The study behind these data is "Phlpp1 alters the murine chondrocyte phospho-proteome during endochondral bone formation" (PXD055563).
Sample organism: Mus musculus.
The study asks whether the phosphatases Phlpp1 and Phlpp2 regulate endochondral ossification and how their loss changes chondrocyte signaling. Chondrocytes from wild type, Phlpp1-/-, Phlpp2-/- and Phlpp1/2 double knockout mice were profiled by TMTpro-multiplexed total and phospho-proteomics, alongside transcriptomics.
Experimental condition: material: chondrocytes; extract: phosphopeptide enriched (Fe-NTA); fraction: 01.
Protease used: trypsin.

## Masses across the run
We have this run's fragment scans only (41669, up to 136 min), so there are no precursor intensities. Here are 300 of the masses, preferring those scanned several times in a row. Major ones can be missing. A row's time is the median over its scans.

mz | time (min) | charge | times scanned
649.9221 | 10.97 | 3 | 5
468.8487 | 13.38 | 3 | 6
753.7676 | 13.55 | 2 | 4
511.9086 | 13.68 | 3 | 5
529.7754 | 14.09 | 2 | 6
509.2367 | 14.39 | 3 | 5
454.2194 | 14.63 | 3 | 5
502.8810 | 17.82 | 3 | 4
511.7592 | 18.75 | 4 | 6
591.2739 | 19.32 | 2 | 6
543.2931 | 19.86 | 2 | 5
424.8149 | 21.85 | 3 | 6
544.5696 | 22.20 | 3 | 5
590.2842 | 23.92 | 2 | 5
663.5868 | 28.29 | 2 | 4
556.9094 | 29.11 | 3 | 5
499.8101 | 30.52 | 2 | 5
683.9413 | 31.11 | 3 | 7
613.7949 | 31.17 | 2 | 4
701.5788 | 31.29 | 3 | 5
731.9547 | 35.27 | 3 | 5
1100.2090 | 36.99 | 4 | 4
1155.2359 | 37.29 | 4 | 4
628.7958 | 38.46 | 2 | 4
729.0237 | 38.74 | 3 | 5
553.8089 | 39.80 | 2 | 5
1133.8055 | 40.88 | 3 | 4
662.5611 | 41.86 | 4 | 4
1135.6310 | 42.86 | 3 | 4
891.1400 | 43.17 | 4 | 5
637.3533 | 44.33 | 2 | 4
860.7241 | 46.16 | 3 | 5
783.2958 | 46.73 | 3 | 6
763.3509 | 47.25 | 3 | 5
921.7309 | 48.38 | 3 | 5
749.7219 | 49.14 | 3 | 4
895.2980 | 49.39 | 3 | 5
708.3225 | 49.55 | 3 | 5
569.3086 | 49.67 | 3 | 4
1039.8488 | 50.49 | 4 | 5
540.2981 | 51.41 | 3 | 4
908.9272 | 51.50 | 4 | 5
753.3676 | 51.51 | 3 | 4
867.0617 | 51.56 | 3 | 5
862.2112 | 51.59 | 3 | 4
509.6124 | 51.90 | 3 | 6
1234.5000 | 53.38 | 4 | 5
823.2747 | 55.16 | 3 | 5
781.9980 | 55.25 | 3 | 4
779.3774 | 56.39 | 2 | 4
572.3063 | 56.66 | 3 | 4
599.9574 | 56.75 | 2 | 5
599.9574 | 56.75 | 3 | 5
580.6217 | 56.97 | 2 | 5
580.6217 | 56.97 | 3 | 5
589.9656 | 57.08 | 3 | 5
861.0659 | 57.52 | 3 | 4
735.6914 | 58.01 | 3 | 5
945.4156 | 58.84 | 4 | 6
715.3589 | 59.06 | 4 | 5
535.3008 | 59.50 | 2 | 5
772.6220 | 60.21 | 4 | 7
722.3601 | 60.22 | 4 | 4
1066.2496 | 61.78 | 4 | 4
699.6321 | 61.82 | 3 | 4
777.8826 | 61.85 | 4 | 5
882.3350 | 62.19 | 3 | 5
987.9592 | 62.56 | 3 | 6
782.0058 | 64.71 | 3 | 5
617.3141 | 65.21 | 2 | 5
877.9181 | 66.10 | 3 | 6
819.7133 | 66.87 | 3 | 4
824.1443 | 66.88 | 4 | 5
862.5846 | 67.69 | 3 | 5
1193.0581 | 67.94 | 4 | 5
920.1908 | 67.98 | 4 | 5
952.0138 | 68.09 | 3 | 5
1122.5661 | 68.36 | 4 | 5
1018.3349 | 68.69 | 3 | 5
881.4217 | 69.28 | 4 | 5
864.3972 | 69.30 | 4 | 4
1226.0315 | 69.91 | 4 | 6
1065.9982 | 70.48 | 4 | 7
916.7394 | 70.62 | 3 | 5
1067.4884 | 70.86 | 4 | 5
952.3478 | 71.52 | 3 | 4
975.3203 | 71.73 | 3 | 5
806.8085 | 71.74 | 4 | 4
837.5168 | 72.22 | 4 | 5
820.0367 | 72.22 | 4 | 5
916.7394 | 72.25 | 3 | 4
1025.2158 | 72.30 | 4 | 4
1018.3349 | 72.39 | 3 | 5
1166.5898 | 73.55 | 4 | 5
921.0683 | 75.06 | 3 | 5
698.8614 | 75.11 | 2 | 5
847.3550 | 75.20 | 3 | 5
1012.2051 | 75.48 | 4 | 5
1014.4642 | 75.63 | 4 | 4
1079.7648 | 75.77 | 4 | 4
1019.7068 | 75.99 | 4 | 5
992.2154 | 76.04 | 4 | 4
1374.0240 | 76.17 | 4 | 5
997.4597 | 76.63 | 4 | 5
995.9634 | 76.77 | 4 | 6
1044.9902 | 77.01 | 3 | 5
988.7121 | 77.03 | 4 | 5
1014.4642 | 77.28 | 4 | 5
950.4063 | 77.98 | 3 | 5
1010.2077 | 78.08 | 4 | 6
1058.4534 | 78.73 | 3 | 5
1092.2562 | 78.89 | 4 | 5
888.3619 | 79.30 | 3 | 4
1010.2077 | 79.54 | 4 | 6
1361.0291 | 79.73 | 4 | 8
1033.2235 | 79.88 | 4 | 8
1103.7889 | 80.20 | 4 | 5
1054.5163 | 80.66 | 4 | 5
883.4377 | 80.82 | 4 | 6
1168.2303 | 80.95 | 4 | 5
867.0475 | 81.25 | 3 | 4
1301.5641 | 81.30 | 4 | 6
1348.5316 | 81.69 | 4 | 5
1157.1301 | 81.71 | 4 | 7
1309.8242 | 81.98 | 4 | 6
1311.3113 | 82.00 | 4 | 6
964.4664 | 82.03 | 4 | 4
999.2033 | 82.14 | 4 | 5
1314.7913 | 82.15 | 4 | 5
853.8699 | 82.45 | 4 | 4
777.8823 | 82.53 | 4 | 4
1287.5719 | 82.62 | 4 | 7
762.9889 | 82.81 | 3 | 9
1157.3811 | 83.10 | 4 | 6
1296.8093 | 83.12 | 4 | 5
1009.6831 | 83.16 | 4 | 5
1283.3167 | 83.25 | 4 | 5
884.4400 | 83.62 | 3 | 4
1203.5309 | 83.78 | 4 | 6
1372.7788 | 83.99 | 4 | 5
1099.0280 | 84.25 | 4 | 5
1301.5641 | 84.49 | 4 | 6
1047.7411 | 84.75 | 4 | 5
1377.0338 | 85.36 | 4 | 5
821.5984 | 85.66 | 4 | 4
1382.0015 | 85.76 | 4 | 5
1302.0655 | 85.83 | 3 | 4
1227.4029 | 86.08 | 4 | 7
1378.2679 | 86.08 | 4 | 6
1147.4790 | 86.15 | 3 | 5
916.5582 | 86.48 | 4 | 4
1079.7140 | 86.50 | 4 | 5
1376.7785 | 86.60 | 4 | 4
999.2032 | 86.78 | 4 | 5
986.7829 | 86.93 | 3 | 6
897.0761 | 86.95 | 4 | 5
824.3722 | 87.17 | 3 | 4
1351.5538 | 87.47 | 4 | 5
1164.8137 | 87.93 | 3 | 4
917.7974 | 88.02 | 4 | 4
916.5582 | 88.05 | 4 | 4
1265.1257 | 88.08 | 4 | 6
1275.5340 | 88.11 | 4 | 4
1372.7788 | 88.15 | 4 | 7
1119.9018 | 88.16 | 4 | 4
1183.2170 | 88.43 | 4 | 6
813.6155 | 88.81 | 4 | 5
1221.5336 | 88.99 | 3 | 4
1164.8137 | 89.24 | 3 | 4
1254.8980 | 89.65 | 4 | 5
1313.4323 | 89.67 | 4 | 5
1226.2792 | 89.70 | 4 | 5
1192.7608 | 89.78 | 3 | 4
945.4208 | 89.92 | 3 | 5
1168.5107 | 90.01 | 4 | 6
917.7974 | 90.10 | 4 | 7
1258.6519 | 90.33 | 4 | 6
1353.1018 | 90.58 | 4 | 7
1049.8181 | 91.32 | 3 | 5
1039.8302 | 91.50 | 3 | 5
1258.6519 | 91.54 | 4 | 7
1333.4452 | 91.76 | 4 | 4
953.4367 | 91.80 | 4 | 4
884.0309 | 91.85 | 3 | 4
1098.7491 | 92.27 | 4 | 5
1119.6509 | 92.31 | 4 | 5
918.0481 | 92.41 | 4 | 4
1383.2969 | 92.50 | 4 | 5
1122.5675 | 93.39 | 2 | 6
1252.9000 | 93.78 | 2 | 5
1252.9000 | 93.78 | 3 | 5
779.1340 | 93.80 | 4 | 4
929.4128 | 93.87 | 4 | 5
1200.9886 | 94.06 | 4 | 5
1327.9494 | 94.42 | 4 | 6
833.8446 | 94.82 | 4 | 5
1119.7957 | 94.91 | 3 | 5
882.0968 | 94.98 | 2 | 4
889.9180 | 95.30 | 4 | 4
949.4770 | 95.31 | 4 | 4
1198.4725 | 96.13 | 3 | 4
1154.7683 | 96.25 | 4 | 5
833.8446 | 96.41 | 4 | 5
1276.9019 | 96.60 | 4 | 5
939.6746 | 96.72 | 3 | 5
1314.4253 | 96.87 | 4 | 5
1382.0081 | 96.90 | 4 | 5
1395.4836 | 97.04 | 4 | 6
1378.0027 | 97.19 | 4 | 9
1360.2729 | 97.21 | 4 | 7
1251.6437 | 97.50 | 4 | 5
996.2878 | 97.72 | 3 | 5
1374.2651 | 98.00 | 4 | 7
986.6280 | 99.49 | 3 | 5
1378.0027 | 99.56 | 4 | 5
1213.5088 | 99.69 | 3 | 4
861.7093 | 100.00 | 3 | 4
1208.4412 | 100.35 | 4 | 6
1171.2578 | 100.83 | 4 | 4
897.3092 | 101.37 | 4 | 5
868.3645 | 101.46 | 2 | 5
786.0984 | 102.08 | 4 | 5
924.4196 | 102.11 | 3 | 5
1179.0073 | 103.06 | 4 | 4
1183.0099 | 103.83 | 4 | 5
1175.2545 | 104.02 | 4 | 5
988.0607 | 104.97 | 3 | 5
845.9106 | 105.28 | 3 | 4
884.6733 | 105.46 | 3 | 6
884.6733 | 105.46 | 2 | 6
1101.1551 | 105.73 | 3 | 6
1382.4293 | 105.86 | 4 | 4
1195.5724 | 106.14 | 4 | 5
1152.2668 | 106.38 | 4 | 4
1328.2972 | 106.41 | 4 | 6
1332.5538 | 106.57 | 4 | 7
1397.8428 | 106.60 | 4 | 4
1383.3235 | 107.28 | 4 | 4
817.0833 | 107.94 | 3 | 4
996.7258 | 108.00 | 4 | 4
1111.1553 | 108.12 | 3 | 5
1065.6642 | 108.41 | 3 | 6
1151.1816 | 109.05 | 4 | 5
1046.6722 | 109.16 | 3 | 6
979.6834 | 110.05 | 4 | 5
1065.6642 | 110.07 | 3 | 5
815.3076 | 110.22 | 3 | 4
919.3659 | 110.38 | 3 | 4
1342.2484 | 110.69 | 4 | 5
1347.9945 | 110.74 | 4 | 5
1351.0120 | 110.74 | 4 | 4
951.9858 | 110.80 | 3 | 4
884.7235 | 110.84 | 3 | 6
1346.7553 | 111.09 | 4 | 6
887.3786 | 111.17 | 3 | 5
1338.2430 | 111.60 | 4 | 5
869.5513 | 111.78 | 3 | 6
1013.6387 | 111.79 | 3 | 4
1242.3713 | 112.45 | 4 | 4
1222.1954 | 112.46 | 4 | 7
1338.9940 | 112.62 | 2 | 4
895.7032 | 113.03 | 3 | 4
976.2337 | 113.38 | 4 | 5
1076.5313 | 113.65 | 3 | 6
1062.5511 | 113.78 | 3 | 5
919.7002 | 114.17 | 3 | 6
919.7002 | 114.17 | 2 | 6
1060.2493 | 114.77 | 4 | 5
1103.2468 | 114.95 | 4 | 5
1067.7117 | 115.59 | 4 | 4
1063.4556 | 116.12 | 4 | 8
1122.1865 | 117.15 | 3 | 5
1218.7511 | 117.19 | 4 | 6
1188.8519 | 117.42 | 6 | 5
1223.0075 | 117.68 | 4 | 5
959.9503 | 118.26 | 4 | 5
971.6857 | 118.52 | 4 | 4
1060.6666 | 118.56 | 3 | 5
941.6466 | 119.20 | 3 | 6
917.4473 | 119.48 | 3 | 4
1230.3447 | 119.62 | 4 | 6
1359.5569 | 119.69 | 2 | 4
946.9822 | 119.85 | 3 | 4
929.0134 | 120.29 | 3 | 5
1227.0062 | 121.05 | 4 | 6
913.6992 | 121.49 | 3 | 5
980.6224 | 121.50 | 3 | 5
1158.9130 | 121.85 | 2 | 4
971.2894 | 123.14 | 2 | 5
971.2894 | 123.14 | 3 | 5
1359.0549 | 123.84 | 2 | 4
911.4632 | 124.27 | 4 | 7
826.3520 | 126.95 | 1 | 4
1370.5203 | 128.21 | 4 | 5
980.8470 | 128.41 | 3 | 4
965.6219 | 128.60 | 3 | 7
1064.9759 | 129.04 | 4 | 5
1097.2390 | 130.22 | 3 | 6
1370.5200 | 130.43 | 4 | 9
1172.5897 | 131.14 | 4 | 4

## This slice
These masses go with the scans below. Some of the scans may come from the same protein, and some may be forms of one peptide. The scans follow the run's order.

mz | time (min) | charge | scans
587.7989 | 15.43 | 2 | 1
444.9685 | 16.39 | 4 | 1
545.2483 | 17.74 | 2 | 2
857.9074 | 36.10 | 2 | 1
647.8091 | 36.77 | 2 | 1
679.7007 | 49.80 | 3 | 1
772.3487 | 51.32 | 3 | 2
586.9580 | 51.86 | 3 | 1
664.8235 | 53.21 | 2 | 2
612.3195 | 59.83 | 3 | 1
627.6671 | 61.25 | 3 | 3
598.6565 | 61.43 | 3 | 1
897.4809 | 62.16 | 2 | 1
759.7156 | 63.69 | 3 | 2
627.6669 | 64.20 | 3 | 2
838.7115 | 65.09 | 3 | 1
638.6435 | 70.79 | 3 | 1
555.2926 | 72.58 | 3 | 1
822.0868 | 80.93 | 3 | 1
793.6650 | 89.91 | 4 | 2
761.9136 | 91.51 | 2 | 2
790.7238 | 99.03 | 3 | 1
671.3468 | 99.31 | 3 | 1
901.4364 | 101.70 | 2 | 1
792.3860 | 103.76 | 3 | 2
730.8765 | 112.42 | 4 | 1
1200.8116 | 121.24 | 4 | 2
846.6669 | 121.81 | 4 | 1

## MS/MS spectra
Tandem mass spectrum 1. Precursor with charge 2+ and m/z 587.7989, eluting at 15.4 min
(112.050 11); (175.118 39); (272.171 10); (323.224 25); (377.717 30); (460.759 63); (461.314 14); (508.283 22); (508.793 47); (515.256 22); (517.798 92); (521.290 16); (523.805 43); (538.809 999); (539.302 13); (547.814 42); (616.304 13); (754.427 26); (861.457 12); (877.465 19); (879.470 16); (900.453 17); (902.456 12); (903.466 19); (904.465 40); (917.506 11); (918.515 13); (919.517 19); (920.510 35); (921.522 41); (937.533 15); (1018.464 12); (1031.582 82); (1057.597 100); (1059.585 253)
Putative peptide: [+304.2071]-RT[+79.9663]PSSSR
Estimated confidence: speculative
Competing matches: [+304.2071]-RTPSS[+79.9663]SR (speculative); [+304.2071]-RTPSSS[+79.9663]R (speculative); [+304.2071]-RTPS[+79.9663]SSR (speculative)
Protein: Serine and arginine-rich splicing factor 11 (Srsf11, E9Q6E5)
Fragment matches, taking the likeliest candidate: y1 175.118; b1 461.314; y5-H2O 515.256; y6-H3PO4 616.304; p-H3PO4++ 538.809

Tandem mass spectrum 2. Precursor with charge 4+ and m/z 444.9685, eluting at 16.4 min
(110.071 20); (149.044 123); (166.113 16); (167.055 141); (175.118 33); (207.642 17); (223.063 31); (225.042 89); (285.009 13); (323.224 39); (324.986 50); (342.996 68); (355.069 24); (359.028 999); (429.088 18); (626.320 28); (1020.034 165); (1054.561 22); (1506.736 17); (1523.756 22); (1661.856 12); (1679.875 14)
Putative peptide: [+304.2071]-HET[+79.9663]TWT[+79.9663]ILRR
Estimated confidence: speculative
Competing matches: [+304.2071]-HET[+79.9663]T[+79.9663]WTILRR (speculative); [+304.2071]-HETT[+79.9663]WT[+79.9663]ILRR (speculative)
Protein: Mitochondrial Rho GTPase 2 (Rhot2, Q8JZN7), if the peptide is right
Fragment matches, taking the likeliest candidate: y1 175.118; y2++ 166.113; Imm-H 110.071

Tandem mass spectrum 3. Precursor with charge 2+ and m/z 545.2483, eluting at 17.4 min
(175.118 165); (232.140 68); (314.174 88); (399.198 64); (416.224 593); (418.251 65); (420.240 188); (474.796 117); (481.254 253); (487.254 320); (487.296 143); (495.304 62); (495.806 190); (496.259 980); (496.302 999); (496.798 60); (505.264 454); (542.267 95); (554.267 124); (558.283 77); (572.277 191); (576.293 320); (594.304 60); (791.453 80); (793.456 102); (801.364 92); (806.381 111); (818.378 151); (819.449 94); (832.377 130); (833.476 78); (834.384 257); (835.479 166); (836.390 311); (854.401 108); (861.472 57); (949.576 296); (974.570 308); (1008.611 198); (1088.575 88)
Putative peptide: [+304.2071]-DSS[+79.9663]PSGR
Estimated confidence: good
Competing matches: [+304.2071]-DS[+79.9663]SPSGR (speculative)
Protein: Putative RNA-binding protein 15B (Rbm15b, Q6PHZ5)
Fragment matches, taking the likeliest candidate: y1 175.118; y2 232.140; y4 416.224; b1 420.240; y4-NH3 399.198; y6-H3PO4 572.277; b3-H3PO4 576.293; p-H3PO4++ 496.259

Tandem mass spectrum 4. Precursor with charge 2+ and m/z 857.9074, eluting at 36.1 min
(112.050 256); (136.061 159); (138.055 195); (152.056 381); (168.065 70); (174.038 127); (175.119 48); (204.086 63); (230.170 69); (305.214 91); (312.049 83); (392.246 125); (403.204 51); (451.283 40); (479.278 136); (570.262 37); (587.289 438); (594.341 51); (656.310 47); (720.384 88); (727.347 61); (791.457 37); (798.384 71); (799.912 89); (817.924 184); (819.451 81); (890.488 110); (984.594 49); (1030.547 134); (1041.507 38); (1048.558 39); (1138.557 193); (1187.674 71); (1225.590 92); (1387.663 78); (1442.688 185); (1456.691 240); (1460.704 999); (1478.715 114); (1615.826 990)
Putative peptide: [+304.2071]-SSPGSVAAS[+79.9663]PSGGGGR
Estimated confidence: good
Protein: Oxysterol-binding protein-related protein 10 (Osbpl10, S4R1M9)
Fragment matches: y1 175.119; y5 403.204; y7 587.289; b1 392.246; b2 479.278; b5 720.384; b6 819.451; b7 890.488; y7-NH3 570.262; y8-H3PO4 656.310; y9-H3PO4 727.347; y10-H3PO4 798.384; y13-H3PO4 1041.507; y14-H3PO4 1138.557; b9-H3PO4 1030.547; a2 451.283; a6 791.457; tag ion 305.214

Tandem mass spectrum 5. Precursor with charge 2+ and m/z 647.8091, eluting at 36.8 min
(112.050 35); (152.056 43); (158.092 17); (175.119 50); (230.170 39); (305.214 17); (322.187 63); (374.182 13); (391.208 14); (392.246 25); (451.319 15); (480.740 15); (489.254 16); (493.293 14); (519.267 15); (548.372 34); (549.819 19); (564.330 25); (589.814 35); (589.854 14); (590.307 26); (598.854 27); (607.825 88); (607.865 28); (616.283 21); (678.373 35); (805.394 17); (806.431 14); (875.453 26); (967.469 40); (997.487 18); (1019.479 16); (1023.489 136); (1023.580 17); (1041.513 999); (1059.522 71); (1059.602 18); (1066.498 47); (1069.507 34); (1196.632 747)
Putative peptide: [+304.2071]-STANQS[+79.9663]FR
Estimated confidence: good
Protein: Rho-associated protein kinase 1 (Rock1, P70335)
Fragment matches: y1 175.119; y2 322.187; b1 392.246; b2 493.293; b3 564.330; b4 678.373; b5 806.431; y1-NH3 158.092; y3-H3PO4 391.208; y4-H3PO4 519.267; y7-H3PO4 805.394; b6-H3PO4 875.453; tag ion 305.214

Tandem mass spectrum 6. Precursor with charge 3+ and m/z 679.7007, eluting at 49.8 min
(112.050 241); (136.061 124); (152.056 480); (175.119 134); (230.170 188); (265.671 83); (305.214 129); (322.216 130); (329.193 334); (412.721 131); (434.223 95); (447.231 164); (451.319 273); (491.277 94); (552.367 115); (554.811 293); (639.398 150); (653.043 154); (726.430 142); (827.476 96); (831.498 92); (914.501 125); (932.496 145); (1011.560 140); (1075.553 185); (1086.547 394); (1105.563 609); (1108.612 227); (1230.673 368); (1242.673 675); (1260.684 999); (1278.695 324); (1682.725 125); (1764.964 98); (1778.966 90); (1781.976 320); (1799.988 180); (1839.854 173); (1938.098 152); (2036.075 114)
Putative peptide: [+304.2071]-RS[+79.9663]ITSPPSTSSTK[+304.2071]
Estimated confidence: fair
Competing matches: [+304.2071]-RSITS[+79.9663]PPSTSSTK[+304.2071] (speculative)
Protein: Nuclear factor 1 X-type (Nfix, P70257)
Fragment matches, taking the likeliest candidate: y1 451.319; y2 552.367; y3 639.398; y4 726.430; y5 827.476; y6 914.501; y7 1011.560; y8 1108.612; y8++ 554.811; b2-H3PO4++ 265.671; b3-H3PO4++ 322.216; b4-H2O++ 412.721; b5-H3PO4 831.498; b7-H2O 1105.563; tag ion 305.214

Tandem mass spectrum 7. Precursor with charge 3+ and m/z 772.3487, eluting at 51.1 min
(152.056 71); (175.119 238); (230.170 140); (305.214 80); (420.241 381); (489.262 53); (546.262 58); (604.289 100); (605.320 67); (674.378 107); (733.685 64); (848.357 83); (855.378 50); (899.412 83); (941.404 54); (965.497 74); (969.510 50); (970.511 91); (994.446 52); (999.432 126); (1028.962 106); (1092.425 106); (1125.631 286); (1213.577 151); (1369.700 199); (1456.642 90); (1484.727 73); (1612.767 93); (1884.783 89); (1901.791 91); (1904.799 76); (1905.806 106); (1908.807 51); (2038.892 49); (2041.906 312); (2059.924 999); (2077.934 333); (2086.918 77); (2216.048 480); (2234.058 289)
Putative peptide: [+304.2071]-DS[+79.9663]DEDEDFK[+304.2071]QQDR
Estimated confidence: firm
Protein: Septin-5 (Septin5, Q9Z2Q6)
Fragment matches: y1 175.119; y4 546.262; y6 1125.631; y8 1369.700; y9 1484.727; b1 420.241; y12-H3PO4++ 899.412; b2-H3PO4 489.262; b3-H3PO4 604.289; b5-H3PO4 848.357; b7-H3PO4 1092.425; tag ion 305.214

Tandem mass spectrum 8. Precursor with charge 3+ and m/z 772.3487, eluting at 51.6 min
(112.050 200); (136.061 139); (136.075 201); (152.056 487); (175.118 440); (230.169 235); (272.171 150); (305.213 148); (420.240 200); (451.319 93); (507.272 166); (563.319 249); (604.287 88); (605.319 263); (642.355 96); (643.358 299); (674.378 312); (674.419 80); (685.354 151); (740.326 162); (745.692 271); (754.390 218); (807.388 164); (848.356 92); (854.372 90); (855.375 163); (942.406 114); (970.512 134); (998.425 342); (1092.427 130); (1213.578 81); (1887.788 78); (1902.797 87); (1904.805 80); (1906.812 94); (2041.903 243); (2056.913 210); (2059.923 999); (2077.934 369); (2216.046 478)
Putative peptide: [+304.2071]-DS[+79.9663]DEDEDFK[+304.2071]QQDR
Estimated confidence: good
Protein: Septin-5 (Septin5, Q9Z2Q6)
Fragment matches: y1 175.118; y6++ 563.319; y8++ 685.354; y10++ 807.388; b1 420.240; b3-H3PO4 604.287; b5-H3PO4 848.356; b7-H3PO4 1092.427; tag ion 305.213

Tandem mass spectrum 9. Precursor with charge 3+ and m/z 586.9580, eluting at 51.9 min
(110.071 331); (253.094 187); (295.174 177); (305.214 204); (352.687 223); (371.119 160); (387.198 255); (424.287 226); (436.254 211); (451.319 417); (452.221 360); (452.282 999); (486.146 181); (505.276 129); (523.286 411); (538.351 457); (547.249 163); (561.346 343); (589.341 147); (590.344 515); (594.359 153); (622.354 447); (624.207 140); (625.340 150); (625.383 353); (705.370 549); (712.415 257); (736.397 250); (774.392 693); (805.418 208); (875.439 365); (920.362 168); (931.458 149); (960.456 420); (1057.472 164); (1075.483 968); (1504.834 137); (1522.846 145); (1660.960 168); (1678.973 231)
Putative peptide: [+304.2071]-MSVNS[+79.9663]GSSSSK[+304.2071]
Estimated confidence: tentative
Competing matches: [+304.2071]-MSVNSGS[+79.9663]SSSK[+304.2071] (tentative)
Protein: Cohesin subunit SA-1 (Stag1, Q9D3E6)
Fragment matches, taking the likeliest candidate: y1 451.319; y2 538.351; y3 625.383; y4 712.415; b1 436.254; b2 523.286; b3 622.354; b4 736.397; b2-H2O 505.276; b5-H3PO4 805.418; a3 594.359; tag ion 305.214

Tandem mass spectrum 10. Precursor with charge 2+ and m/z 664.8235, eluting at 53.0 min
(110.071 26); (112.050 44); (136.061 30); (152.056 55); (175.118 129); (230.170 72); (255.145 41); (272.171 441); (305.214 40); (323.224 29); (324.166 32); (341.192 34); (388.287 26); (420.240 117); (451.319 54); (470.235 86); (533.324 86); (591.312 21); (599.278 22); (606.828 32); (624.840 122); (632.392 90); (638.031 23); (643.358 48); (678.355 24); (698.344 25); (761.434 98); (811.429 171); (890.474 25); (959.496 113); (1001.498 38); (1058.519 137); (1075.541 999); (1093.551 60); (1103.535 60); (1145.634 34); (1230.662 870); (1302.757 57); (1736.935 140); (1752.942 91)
Putative peptide: [+304.2071]-DIVEES[+79.9663]PR
Estimated confidence: firm
Protein: Guanine nucleotide-binding protein-like 3 (Gnl3, Q8CI11)
Fragment matches: y1 175.118; y2 272.171; b1 420.240; b2 533.324; b3 632.392; b4 761.434; b5 890.474; y2-NH3 255.145; y3-H3PO4 341.192; y4-H3PO4 470.235; y5-H3PO4 599.278; y6-H3PO4 698.344; y7-H3PO4 811.429; b6-H3PO4 959.496; tag ion 305.214

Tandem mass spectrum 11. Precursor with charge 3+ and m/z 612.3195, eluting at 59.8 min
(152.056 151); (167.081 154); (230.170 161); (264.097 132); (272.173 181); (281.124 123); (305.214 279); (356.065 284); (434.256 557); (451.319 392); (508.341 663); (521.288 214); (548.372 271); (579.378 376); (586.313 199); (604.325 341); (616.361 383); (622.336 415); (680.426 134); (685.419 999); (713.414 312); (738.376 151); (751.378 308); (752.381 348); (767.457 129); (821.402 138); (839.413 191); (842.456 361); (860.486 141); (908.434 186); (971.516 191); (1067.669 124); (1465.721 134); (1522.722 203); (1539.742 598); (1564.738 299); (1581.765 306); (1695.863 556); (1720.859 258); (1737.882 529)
Putative peptide: [+304.2071]-ELS[+79.9663]PEQSTAGK[+304.2071]
Estimated confidence: firm
Protein: Guanine nucleotide-binding protein-like 3 (Gnl3, Q8CI11)
Fragment matches: y1 451.319; y2 508.341; y3 579.378; y4 680.426; y5 767.457; b1 434.256; b3-H3PO4 616.361; b4-H3PO4 713.414; b5-H3PO4 842.456; tag ion 305.214

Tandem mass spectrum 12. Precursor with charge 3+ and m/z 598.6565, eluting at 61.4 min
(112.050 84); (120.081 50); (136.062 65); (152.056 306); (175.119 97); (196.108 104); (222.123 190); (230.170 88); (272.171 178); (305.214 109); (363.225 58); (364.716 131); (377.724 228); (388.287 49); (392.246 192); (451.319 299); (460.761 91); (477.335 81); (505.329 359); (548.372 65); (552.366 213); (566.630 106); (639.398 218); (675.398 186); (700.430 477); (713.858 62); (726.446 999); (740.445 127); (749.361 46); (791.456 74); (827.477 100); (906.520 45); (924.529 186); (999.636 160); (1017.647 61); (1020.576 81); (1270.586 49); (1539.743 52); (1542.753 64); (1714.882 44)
Putative peptide: [+304.2071]-SITS[+79.9663]PPSTSTK[+304.2071]
Estimated confidence: good
Competing matches: [+304.2071]-SIT[+79.9663]SPPSTSTK[+304.2071] (speculative)
Protein: a variant or close relative of Nuclear factor 1 X-type (Nfix, P70257)
Fragment matches, taking the likeliest candidate: y1 451.319; y2 552.366; y3 639.398; y4 740.445; y5 827.477; y6 924.529; b1 392.246; b2 505.329; y6-H2O 906.520; b4-H3PO4 675.398; a2 477.335; tag ion 305.214

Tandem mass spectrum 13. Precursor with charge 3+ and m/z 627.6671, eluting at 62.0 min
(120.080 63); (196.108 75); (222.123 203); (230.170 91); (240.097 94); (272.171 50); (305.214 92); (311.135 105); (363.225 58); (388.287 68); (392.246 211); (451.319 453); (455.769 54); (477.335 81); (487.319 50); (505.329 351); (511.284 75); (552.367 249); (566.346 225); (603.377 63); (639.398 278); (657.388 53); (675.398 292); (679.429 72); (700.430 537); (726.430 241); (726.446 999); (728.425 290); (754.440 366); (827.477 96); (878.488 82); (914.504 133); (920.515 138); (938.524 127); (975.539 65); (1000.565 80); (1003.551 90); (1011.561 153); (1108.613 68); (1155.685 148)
Putative peptide: [+304.2071]-SITS[+79.9663]PPSTSSTK[+304.2071]
Estimated confidence: good
Competing matches: [+304.2071]-SIT[+79.9663]SPPSTSSTK[+304.2071] (speculative)
Protein: Nuclear factor 1 X-type (Nfix, P70257)
Fragment matches, taking the likeliest candidate: y1 451.319; y2 552.367; y3 639.398; y4 726.430; y5 827.477; y6 914.504; y7 1011.561; y8 1108.613; b1 392.246; b2 505.329; b2-H2O 487.319; b4-H3PO4 675.398; a2 477.335; tag ion 305.214

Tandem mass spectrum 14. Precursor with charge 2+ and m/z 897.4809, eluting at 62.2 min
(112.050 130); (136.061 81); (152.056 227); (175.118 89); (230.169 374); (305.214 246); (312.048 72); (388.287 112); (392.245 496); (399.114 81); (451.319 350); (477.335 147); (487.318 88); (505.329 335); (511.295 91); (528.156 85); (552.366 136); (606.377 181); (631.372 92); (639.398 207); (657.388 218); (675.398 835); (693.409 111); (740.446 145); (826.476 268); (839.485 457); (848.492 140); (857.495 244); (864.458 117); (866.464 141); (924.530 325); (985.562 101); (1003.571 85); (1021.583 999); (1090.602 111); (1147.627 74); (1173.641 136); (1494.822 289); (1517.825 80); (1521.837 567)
The same neutral mass as scan 12, in a different charge state. The peaks in common include scan 12's b1, b2, y1, y2, y3, y4 and y6.
Putative peptide: [+304.2071]-SITS[+79.9663]PPSTSTK[+304.2071]
Estimated confidence: firm
Protein: a variant or close relative of Nuclear factor 1 X-type (Nfix, P70257)
Fragment matches: y1 451.319; y2 552.366; y3 639.398; y4 740.446; y6 924.530; y7 1021.583; y7++ 511.295; b1 392.245; b2 505.329; b3 606.377; y7-H2O 1003.571; y8-H3PO4 1090.602; b2-H2O 487.318; b4-H3PO4 675.398; a2 477.335; p-H3PO4++ 848.492; tag ion 305.214

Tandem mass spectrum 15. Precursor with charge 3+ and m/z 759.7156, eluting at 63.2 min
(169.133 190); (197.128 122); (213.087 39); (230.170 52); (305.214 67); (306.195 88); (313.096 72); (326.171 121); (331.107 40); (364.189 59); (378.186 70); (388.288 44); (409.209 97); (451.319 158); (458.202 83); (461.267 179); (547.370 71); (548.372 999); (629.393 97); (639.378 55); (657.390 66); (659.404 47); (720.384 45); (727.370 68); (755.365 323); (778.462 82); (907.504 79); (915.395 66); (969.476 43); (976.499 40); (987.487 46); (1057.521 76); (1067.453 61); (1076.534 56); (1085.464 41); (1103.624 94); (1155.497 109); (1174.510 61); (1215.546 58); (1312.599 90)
Putative peptide: [+304.2071]-SS[+79.9663]PVC[+57.0215]STAPVETEPK[+304.2071]
Estimated confidence: good
Competing matches: [+304.2071]-S[+79.9663]SPVC[+57.0215]STAPVETEPK[+304.2071] (speculative)
Protein: Autophagy-related protein 2 homolog B (Atg2b, Q80XK6)
Fragment matches, taking the likeliest candidate: y1 451.319; y2 548.372; y4 778.462; y5 907.504; y7 1103.624; b4 755.365; b5 915.395; b8 1174.510; y3-H2O 659.404; b2-H3PO4 461.267; b4-H3PO4 657.390; b7-H2O 1085.464; b8-H3PO4 1076.534; a4 727.370; internal PV-CO 169.133; internal PV 197.128; internal PVE 326.171; tag ion 305.214

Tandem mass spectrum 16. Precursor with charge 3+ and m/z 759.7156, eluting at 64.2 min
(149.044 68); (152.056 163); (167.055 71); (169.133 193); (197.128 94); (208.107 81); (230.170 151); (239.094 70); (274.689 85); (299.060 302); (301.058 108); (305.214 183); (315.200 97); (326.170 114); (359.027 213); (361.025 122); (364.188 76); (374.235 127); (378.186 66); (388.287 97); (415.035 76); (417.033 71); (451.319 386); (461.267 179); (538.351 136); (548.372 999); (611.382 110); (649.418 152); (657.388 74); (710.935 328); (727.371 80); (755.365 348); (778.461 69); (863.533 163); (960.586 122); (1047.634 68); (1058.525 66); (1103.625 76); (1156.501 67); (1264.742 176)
Putative peptide: [+304.2071]-SS[+79.9663]PVC[+57.0215]STAPVETEPK[+304.2071]
Estimated confidence: tentative
Competing matches: [+304.2071]-S[+79.9663]SPVC[+57.0215]STAPVETEPK[+304.2071] (tentative)
Protein: Autophagy-related protein 2 homolog B (Atg2b, Q80XK6)
Fragment matches, taking the likeliest candidate: y1 451.319; y2 548.372; y2++ 274.689; y4 778.461; y7 1103.625; b4 755.365; b2-H3PO4 461.267; b4-H3PO4 657.388; b8-H2O 1156.501; a4 727.371; internal PVE 326.170; tag ion 305.214

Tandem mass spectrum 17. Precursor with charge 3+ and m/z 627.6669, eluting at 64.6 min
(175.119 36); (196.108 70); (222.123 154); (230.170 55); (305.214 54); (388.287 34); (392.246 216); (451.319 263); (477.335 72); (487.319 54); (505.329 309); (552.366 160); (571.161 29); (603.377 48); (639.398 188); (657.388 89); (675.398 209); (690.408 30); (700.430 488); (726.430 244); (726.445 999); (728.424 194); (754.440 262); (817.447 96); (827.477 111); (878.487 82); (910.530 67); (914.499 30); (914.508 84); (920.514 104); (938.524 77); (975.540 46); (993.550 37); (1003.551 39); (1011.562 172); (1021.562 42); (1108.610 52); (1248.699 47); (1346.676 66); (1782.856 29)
The same precursor as scan 13, but 3 min later. Recurring here: that scan's y1, y2, y3, y4, y5, y6, y7 and y8.
Putative peptide: [+304.2071]-SITS[+79.9663]PPSTSSTK[+304.2071]
Estimated confidence: good
Competing matches: [+304.2071]-SIT[+79.9663]SPPSTSSTK[+304.2071] (speculative)
Protein: Nuclear factor 1 X-type (Nfix, P70257)
Fragment matches, taking the likeliest candidate: y1 451.319; y2 552.366; y3 639.398; y4 726.430; y5 827.477; y6 914.508; y7 1011.562; y8 1108.610; b1 392.246; b2 505.329; y7-H2O 993.550; b2-H2O 487.319; b4-H3PO4 675.398; a2 477.335; tag ion 305.214

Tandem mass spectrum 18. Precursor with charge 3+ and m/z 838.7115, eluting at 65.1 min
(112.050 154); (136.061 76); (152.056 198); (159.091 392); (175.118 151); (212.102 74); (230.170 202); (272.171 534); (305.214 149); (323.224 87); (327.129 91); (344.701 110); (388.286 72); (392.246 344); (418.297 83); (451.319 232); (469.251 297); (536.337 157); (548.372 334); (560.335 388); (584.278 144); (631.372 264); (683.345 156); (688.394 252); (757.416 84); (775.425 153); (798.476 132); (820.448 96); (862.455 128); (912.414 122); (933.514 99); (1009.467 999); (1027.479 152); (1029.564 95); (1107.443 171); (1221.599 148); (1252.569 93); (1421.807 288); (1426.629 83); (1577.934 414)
Putative peptide: [+304.2071]-SPAAGSSQSSGWPNDVDAGS[+79.9663]PR
Estimated confidence: firm
Protein: a variant or close relative of Nuclear factor 1 X-type (Nfix, P70257)
Fragment matches: y1 175.118; y2 272.171; y10 1107.443; b1 392.246; b3 560.335; b4 631.372; b5 688.394; b6 775.425; b7 862.455; b11 1221.599; y5-H3PO4 469.251; y6-H3PO4 584.278; y7-H3PO4 683.345; y9-H3PO4 912.414; y10-H3PO4 1009.467; y12-H3PO4 1252.569; y14-H3PO4 1426.629; b6-H2O 757.416; internal PN 212.102; internal PND 327.129; Imm-W 159.091; tag ion 305.214

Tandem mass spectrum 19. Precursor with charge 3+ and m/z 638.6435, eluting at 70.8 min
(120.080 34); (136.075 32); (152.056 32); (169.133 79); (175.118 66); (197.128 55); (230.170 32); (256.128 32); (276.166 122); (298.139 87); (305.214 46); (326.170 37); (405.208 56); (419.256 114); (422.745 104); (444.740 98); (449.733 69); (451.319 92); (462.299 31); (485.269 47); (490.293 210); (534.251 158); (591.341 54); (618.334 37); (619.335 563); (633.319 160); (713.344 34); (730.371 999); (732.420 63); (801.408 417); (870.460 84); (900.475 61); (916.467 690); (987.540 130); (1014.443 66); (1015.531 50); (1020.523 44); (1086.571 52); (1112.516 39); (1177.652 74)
Putative peptide: [+304.2071]-NAEIS[+79.9663]DVAPVEETR
Estimated confidence: firm
Protein: Guanine nucleotide-binding protein-like 3 (Gnl3, Q8CI11)
Fragment matches: y1 175.118; y2 276.166; y3 405.208; y4 534.251; y5 633.319; y6 730.371; y7 801.408; y8 900.475; b1 419.256; b2 490.293; b3 619.335; b4 732.420; b6 1014.443; y6-NH3 713.344; b6-H3PO4 916.467; b7-H3PO4 1015.531; b8-H3PO4 1086.571; a2 462.299; a3 591.341; internal PV-CO 169.133; internal PV 197.128; internal PVE 326.170; tag ion 305.214

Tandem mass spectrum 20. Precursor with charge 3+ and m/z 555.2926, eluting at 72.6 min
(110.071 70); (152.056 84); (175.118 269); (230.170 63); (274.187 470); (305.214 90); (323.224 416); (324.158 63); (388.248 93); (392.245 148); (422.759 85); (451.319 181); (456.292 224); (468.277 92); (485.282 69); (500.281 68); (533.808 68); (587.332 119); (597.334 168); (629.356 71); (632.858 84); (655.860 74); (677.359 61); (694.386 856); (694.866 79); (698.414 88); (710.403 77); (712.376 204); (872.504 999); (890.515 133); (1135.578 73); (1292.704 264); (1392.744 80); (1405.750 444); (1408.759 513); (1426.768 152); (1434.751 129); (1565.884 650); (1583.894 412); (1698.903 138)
Putative peptide: [+304.2071]-VRGWS[+79.9663]PPPEVR
Estimated confidence: firm
Protein: Acetyl-coenzyme A synthetase, cytoplasmic (Acss2, Q9QXG4)
Fragment matches: y1 175.118; y2 274.187; y4 500.281; y5 597.334; y6 694.386; y6-NH3 677.359; b5-H3PO4 872.504; b6-H3PO4++ 485.282; b7-H3PO4++ 533.808; b9-H3PO4 1292.704; tag ion 305.214

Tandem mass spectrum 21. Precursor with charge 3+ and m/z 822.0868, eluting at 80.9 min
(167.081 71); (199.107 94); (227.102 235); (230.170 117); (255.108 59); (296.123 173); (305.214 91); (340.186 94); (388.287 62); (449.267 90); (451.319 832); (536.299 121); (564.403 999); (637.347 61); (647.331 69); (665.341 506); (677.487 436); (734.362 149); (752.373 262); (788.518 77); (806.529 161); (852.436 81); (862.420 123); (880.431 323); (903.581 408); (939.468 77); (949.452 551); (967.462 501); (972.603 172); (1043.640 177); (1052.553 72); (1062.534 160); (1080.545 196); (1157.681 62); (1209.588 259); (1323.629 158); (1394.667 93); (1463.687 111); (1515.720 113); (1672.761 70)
Putative peptide: [+304.2071]-GSSESQSLENAS[+79.9663]PEILK[+304.2071]
Estimated confidence: firm
Protein: Remodeling and spacing factor 1 (Rsf1, E9PWW9)
Fragment matches: y1 451.319; y2 564.403; y3 677.487; y4 806.529; y5 903.581; b2 449.267; b3 536.299; b4 665.341; b5 752.373; b6 880.431; b7 967.462; b8 1080.545; b9 1209.588; b10 1323.629; b11 1394.667; y4-H2O 788.518; y6-H3PO4 972.603; y7-H3PO4 1043.640; y8-H3PO4 1157.681; b4-H2O 647.331; b5-H2O 734.362; b6-H2O 862.420; b7-H2O 949.452; b8-H2O 1062.534; b12-H3PO4 1463.687; a4 637.347; a6 852.436; a7 939.468; a8 1052.553; internal PE-CO 199.107; internal PE 227.102; internal PEI 340.186; tag ion 305.214

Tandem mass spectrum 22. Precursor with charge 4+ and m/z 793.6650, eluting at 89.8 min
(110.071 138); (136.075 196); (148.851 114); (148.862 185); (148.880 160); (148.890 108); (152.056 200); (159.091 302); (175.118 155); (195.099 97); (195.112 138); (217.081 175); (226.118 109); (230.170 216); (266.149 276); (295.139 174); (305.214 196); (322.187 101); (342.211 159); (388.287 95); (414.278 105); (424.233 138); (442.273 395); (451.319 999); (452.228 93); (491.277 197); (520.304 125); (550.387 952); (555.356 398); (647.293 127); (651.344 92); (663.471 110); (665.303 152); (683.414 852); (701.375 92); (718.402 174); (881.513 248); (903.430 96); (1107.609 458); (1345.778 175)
Putative peptide: [+304.2071]-HLQPTPEPQS[+79.9663]PTEPPAWGSSIVK[+304.2071]
Estimated confidence: good
Protein: DENN domain-containing protein 4C (Dennd4c, A6H8H2)
Fragment matches: y1 451.319; y2 550.387; y3 663.471; y10 1345.778; b1 442.273; b2 555.356; b3 683.414; b3++ 342.211; b5 881.513; b7 1107.609; b10-H3PO4++ 701.375; a1 414.278; internal PP 195.112; internal QP 226.118; internal PPA 266.149; internal PPAW 452.228; Imm-H 110.071; Imm-W 159.091; tag ion 305.214

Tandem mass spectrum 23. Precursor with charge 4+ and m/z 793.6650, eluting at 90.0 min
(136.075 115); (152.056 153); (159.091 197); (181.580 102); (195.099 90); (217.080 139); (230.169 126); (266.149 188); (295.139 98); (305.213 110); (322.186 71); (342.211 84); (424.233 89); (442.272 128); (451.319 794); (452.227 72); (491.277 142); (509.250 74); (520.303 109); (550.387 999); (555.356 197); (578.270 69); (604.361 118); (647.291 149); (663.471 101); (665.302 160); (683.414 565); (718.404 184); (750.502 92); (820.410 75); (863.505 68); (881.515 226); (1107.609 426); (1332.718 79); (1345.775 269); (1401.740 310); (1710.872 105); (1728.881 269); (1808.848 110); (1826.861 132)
The same precursor as scan 22 and at about the same time. The peaks in common include scan 22's b3, b3++, b5, b7, y1, y2, y3 and y10.
Putative peptide: [+304.2071]-HLQPTPEPQS[+79.9663]PTEPPAWGSSIVK[+304.2071]
Estimated confidence: good
Protein: DENN domain-containing protein 4C (Dennd4c, A6H8H2)
Fragment matches: y1 451.319; y2 550.387; y3 663.471; y4 750.502; y10 1345.775; b1 442.272; b2 555.356; b3 683.414; b3++ 342.211; b5 881.515; b7 1107.609; b9 1332.718; b13 1826.861; b5-H2O 863.505; b10-H3PO4 1401.740; b13-H3PO4 1728.881; b13-H2O 1808.848; internal PPA 266.149; internal PPAW 452.227; internal PPAWG 509.250; Imm-W 159.091; tag ion 305.213

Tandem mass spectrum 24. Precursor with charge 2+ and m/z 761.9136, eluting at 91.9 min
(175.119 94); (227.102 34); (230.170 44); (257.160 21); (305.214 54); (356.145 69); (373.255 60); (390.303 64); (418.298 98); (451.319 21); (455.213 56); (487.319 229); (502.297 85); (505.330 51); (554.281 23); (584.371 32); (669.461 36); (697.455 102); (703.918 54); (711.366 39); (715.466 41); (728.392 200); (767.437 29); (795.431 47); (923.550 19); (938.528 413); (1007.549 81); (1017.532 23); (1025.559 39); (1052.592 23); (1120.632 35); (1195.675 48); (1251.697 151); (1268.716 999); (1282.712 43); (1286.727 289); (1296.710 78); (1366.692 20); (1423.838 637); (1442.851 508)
Putative peptide: [+304.2071]-LS[+79.9663]PIPEEVVR
Estimated confidence: firm
Protein: Remodeling and spacing factor 1 (Rsf1, E9PWW9)
Fragment matches: y1 175.119; y3 373.255; y4 502.297; y6 728.392; y8 938.528; b1 418.298; b4 795.431; y2-NH3 257.160; y6-NH3 711.366; y9-H3PO4 1007.549; b2-H3PO4 487.319; b3-H3PO4 584.371; b4-H3PO4 697.455; b6-H3PO4 923.550; b7-H3PO4 1052.592; a1 390.303; a4 767.437; internal PEE 356.145; internal PEEV 455.213; internal PEEVV 554.281; tag ion 305.214

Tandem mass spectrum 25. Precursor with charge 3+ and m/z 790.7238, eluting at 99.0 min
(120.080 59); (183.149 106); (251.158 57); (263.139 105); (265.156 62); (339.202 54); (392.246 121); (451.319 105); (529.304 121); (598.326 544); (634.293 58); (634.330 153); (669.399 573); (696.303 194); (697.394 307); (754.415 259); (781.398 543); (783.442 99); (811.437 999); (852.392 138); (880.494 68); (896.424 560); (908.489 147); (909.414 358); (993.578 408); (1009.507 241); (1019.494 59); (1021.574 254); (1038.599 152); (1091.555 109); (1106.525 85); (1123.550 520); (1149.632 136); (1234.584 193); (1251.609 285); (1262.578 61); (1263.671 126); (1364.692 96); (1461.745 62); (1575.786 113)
Putative peptide: [+304.2071]-SHS[+79.9663]VGGPLQNIDFSQRPF
Estimated confidence: firm
Protein: DENN domain-containing protein 4C (Dennd4c, A6H8H2)
Fragment matches: y2 263.139; y5 634.330; y6 781.398; y7 896.424; y8 1009.507; y9 1123.550; y10 1251.609; y11 1364.692; y12 1461.745; y14 1575.786; b1 392.246; b2 529.304; b2++ 265.156; b3 696.303; b5 852.392; b6 909.414; y9-NH3 1106.525; y10-NH3 1234.584; b3-H3PO4 598.326; b4-H3PO4 697.394; b5-H3PO4 754.415; b6-H3PO4 811.437; b7-H3PO4 908.489; b8-H3PO4 1021.574; b9-H3PO4 1149.632; b10-H3PO4 1263.671; internal PLQ 339.202; Imm-F 120.080

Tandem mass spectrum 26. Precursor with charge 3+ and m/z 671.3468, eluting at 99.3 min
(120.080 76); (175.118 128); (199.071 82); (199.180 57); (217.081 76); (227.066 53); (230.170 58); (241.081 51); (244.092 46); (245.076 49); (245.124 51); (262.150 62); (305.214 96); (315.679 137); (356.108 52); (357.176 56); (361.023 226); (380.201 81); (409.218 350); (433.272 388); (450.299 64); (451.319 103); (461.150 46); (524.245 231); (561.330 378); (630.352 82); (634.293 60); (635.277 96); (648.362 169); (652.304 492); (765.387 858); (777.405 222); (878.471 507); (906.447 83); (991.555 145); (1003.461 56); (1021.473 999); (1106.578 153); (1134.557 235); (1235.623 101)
Putative peptide: [+304.2071]-QQSEEDLLLQDFSR
Estimated confidence: firm
Protein: Translocon-associated protein subunit gamma (Ssr3, Q9DCF9)
Fragment matches: y1 175.118; y2 262.150; y3 409.218; y4 524.245; y5 652.304; y6 765.387; y7 878.471; y8 991.555; y9 1106.578; y10 1235.623; b1 433.272; b2 561.330; b3 648.362; b4 777.405; b5 906.447; b6 1021.473; b7 1134.557; y2-NH3 245.124; y5-H2O 634.293; y5-NH3 635.277; b3-H2O 630.352; b6-H2O 1003.461; internal SE-H2O 199.071; internal SE 217.081; internal ED-H2O 227.066; internal QD 244.092; internal ED 245.076; internal LQD 357.176; internal SEED 461.150; Imm-F 120.080; tag ion 305.214

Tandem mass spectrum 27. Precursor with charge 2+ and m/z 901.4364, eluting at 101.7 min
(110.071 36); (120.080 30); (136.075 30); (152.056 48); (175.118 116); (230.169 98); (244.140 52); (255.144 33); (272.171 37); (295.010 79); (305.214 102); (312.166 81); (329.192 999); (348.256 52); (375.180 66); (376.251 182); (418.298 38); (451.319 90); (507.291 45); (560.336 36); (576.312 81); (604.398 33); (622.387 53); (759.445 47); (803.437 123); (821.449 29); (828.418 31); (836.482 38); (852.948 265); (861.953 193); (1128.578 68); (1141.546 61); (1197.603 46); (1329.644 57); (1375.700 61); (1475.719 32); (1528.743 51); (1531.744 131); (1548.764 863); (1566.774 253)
Putative peptide: [+304.2071]-AMS[+79.9663]LNMLNVDGPR
Estimated confidence: firm
Protein: Kinesin light chain 3 (Klc3, Q91W40)
Fragment matches: y1 175.118; y2 272.171; y3 329.192; y10 1128.578; b1 376.251; b2 507.291; y2-NH3 255.144; y3-NH3 312.166; y11-H3PO4 1197.603; b3-H3PO4 576.312; b5-H3PO4 803.437; b10-H3PO4 1375.700; a1 348.256; tag ion 305.214

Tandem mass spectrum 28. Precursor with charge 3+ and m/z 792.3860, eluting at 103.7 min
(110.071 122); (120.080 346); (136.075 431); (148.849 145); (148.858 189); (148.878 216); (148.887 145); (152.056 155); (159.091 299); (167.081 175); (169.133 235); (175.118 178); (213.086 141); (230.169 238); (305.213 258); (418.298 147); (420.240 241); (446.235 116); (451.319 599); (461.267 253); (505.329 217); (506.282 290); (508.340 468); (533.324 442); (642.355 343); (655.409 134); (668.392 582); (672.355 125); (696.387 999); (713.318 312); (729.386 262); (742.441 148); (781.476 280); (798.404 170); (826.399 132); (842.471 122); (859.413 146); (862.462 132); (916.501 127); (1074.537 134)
Putative peptide: [+304.2071]-DLYPS[+79.9663]PDWTSSSFGK[+304.2071]
Estimated confidence: firm
Protein: U2 small nuclear ribonucleoprotein auxiliary factor 35 kDa subunit-related protein 2 (Zrsr2, Q62377)
Fragment matches: y1 451.319; y2 508.340; y3 655.409; y4 742.441; y6 916.501; b1 420.240; b2 533.324; b3 696.387; b5-H3PO4 862.462; b7-H3PO4 1074.537; a2 505.329; a3 668.392; internal PD 213.086; Imm-F 120.080; Imm-Y 136.075; Imm-W 159.091; tag ion 305.213

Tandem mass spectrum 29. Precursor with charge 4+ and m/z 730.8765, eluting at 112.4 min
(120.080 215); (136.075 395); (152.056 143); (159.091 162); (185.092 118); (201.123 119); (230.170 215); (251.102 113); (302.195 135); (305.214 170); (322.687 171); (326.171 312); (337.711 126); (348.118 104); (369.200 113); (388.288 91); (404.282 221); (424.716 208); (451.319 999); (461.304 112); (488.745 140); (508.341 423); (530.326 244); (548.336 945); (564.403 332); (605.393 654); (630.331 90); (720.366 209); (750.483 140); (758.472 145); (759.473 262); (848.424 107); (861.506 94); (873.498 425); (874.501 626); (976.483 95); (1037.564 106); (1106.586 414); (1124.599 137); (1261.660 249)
Putative peptide: [+304.2071]-VGSPLDY[+79.9663]SLVDLPSTN[+0.9840]GQSPGK[+304.2071]
Estimated confidence: tentative
Competing matches: [+304.2071]-VGSPLDYSLVDLPSTNGQS[+79.9663]PGK[+304.2071] picked at isotope +1 (speculative)
Protein: Remodeling and spacing factor 1 (Rsf1, E9PWW9)
Fragment matches, taking the likeliest candidate: y1 451.319; y2 508.341; y3 605.393; b1 404.282; b2 461.304; b3 548.336; b5 758.472; b6 873.498; y4-H2O++ 337.711; y10-H2O++ 630.331; b3-H2O 530.326; internal SP 185.092; internal SL 201.123; internal PLD 326.171; Imm-Y 136.075; tag ion 305.214

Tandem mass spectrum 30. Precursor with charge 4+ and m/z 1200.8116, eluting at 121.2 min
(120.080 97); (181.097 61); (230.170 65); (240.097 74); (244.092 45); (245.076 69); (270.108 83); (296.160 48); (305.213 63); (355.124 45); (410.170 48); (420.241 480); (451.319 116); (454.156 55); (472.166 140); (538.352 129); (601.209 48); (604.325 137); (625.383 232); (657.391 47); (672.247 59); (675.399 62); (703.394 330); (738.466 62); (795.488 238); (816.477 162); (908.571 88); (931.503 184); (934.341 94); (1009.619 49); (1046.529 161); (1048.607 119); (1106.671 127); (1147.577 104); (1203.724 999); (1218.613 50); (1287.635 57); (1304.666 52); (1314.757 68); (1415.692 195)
Putative peptide: [+304.2071]-DPSVLDDTAS[+79.9663]QPGDSDEAFDFFEQQDEVQPPTLGLSSK[+304.2071]
Estimated confidence: fair
Competing matches: [+304.2071]-DPSVLDDTASQPGDS[+79.9663]DEAFDFFEQQDEVQPPTLGLSSK[+304.2071] (speculative)
Protein: HCLS1-binding protein 3 (Hs1bp3, Q3TC93)
Fragment matches, taking the likeliest candidate: y1 451.319; y2 538.352; y3 625.383; y4 738.466; y5 795.488; y6 908.571; y7 1009.619; y8 1106.671; y9 1203.724; b1 420.241; b3 604.325; b4 703.394; b5 816.477; b6 931.503; b7 1046.529; b8 1147.577; b9 1218.613; y10-NH3 1314.757; y10-H2O++ 657.391; b10-H3PO4 1287.635; b11-H3PO4 1415.692; a4 675.399; internal QD 244.092; internal DE 245.076; internal PGD 270.108; internal PPT 296.160; internal FDF 410.170; internal PGDSD 472.166; internal PGDSDE 601.209; Imm-F 120.080; tag ion 305.213

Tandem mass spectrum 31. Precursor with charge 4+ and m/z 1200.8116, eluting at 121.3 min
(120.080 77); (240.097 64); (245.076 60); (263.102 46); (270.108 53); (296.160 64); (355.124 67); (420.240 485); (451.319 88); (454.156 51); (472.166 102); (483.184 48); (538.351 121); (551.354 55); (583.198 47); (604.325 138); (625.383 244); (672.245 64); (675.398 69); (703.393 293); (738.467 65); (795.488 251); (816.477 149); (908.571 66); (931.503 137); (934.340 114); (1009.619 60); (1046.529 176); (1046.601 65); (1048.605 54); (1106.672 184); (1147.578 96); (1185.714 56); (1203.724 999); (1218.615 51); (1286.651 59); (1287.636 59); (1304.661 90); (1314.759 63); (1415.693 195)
Putative peptide: [+304.2071]-DPSVLDDTAS[+79.9663]QPGDSDEAFDFFEQQDEVQPPTLGLSSK[+304.2071]
Estimated confidence: fair
Competing matches: [+304.2071]-DPSVLDDTASQPGDS[+79.9663]DEAFDFFEQQDEVQPPTLGLSSK[+304.2071] (speculative)
Protein: HCLS1-binding protein 3 (Hs1bp3, Q3TC93)
Fragment matches, taking the likeliest candidate: y1 451.319; y2 538.351; y3 625.383; y4 738.467; y5 795.488; y6 908.571; y7 1009.619; y8 1106.672; y9 1203.724; b1 420.240; b3 604.325; b4 703.393; b5 816.477; b6 931.503; b7 1046.529; b8 1147.578; b9 1218.615; y9-H2O 1185.714; y10-NH3 1314.759; b10-H3PO4 1287.636; b11-H3PO4 1415.693; a4 675.398; internal DE 245.076; internal FD 263.102; internal PGD 270.108; internal PPT 296.160; internal PGDSD 472.166; Imm-F 120.080

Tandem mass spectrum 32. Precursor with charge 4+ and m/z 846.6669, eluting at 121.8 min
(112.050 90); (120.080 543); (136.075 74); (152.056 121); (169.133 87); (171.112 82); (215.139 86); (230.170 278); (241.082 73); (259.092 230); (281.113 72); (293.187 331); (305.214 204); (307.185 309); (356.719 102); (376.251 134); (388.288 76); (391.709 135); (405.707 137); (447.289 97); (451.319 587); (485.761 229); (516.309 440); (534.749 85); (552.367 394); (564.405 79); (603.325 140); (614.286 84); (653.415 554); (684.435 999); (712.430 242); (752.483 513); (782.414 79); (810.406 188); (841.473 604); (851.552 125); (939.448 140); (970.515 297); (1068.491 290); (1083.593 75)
Putative peptide: [+304.2071]-AAS[+79.9663]PVEELLTMEDEGNSDM[+15.9949]LVVTTK[+304.2071]
Estimated confidence: tentative
Competing matches: [+304.2071]-AAS[+79.9663]PVEELLTM[+15.9949]EDEGNSDMLVVTTK[+304.2071] (tentative)
Protein: Tax1-binding protein 1 homolog (Tax1bp1, Q3UKC1)
Fragment matches, taking the likeliest candidate: y1 451.319; y2 552.367; y3 653.415; y4 752.483; y5 851.552; b1 376.251; b2 447.289; b3 614.286; b5 810.406; b6 939.448; b7 1068.491; b3-H3PO4 516.309; b5-H3PO4 712.430; b6-H3PO4 841.473; b7-H3PO4 970.515; b8-H3PO4 1083.593; a5 782.414; internal LT 215.139; internal EE-H2O 241.082; internal EE 259.092; tag ion 305.214

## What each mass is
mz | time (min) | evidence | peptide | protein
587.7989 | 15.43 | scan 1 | [+304.2071]-RT[+79.9663]PSSSR (site uncertain) | Srsf11
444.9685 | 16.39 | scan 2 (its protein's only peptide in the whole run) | [+304.2071]-HET[+79.9663]TWT[+79.9663]ILRR (only a guess) | Rhot2, if the peptide is right (rests on one peptide)
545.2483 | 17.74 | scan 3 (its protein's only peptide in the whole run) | [+304.2071]-DSS[+79.9663]PSGR (site uncertain) | Rbm15b (rests on one peptide)
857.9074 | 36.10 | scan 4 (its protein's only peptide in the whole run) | [+304.2071]-SSPGSVAAS[+79.9663]PSGGGGR | Osbpl10 (rests on one peptide)
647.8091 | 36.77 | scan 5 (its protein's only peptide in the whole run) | [+304.2071]-STANQS[+79.9663]FR | Rock1 (rests on one peptide)
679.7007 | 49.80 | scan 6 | [+304.2071]-RS[+79.9663]ITSPPSTSSTK[+304.2071] (site uncertain) | Nfix
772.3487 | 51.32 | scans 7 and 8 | [+304.2071]-DS[+79.9663]DEDEDFK[+304.2071]QQDR | Septin5
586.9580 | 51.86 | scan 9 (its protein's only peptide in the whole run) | [+304.2071]-MSVNS[+79.9663]GSSSSK[+304.2071] (site uncertain) | Stag1 (rests on one peptide)
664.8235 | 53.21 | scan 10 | [+304.2071]-DIVEES[+79.9663]PR | Gnl3
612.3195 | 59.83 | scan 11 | [+304.2071]-ELS[+79.9663]PEQSTAGK[+304.2071] | Gnl3
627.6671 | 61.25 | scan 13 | [+304.2071]-SITS[+79.9663]PPSTSSTK[+304.2071] (site uncertain) | Nfix
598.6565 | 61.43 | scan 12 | [+304.2071]-SITS[+79.9663]PPSTSTK[+304.2071] (site uncertain) | a variant or close relative of Nfix
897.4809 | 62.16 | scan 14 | [+304.2071]-SITS[+79.9663]PPSTSTK[+304.2071] | a variant or close relative of Nfix
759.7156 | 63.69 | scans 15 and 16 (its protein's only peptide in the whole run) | [+304.2071]-SS[+79.9663]PVC[+57.0215]STAPVETEPK[+304.2071] (site uncertain) | Atg2b (rests on one peptide)
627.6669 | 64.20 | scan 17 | [+304.2071]-SITS[+79.9663]PPSTSSTK[+304.2071] (site uncertain) | Nfix
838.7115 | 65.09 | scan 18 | [+304.2071]-SPAAGSSQSSGWPNDVDAGS[+79.9663]PR | a variant or close relative of Nfix
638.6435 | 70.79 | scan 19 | [+304.2071]-NAEIS[+79.9663]DVAPVEETR | Gnl3
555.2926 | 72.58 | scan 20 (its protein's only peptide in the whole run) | [+304.2071]-VRGWS[+79.9663]PPPEVR | Acss2 (rests on one peptide)
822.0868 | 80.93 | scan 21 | [+304.2071]-GSSESQSLENAS[+79.9663]PEILK[+304.2071] | Rsf1
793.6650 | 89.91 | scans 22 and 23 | [+304.2071]-HLQPTPEPQS[+79.9663]PTEPPAWGSSIVK[+304.2071] | Dennd4c
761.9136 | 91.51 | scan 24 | [+304.2071]-LS[+79.9663]PIPEEVVR | Rsf1
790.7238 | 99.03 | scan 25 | [+304.2071]-SHS[+79.9663]VGGPLQNIDFSQRPF | Dennd4c
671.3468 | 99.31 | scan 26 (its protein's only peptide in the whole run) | [+304.2071]-QQSEEDLLLQDFSR | Ssr3 (rests on one peptide)
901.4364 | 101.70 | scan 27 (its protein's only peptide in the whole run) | [+304.2071]-AMS[+79.9663]LNMLNVDGPR | Klc3 (rests on one peptide)
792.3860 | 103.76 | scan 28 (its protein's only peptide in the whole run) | [+304.2071]-DLYPS[+79.9663]PDWTSSSFGK[+304.2071] | Zrsr2 (rests on one peptide)
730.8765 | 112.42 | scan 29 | [+304.2071]-VGSPLDY[+79.9663]SLVDLPSTN[+0.9840]GQSPGK[+304.2071] (modification uncertain) | Rsf1
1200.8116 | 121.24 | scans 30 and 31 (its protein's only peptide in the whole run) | [+304.2071]-DPSVLDDTAS[+79.9663]QPGDSDEAFDFFEQQDEVQPPTLGLSSK[+304.2071] (site uncertain) | Hs1bp3 (rests on one peptide)
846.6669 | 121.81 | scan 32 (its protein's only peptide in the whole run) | [+304.2071]-AAS[+79.9663]PVEELLTMEDEGNSDM[+15.9949]LVVTTK[+304.2071] (site uncertain) | Tax1bp1 (rests on one peptide)

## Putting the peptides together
- Scans 6, 12, 13, 14, 17 and 18: 4 peptides of Nuclear factor 1 X-type (Nfix, P70257) or of its close relatives.
- Scans 10, 11 and 19: 3 peptides of Guanine nucleotide-binding protein-like 3 (Gnl3, Q8CI11). These scans cover residues 463-470 and 489-513 of its 538 residues.
- Scans 21, 24 and 29: 3 peptides of Remodeling and spacing factor 1 (Rsf1, E9PWW9). These scans cover residues 607-616, 657-673 and 1357-1378 of its 1441 residues.
- Scans 22, 23 and 25: 2 peptides of DENN domain-containing protein 4C (Dennd4c, A6H8H2). These scans cover residues 962-984 and 1635-1652 of its 1906 residues.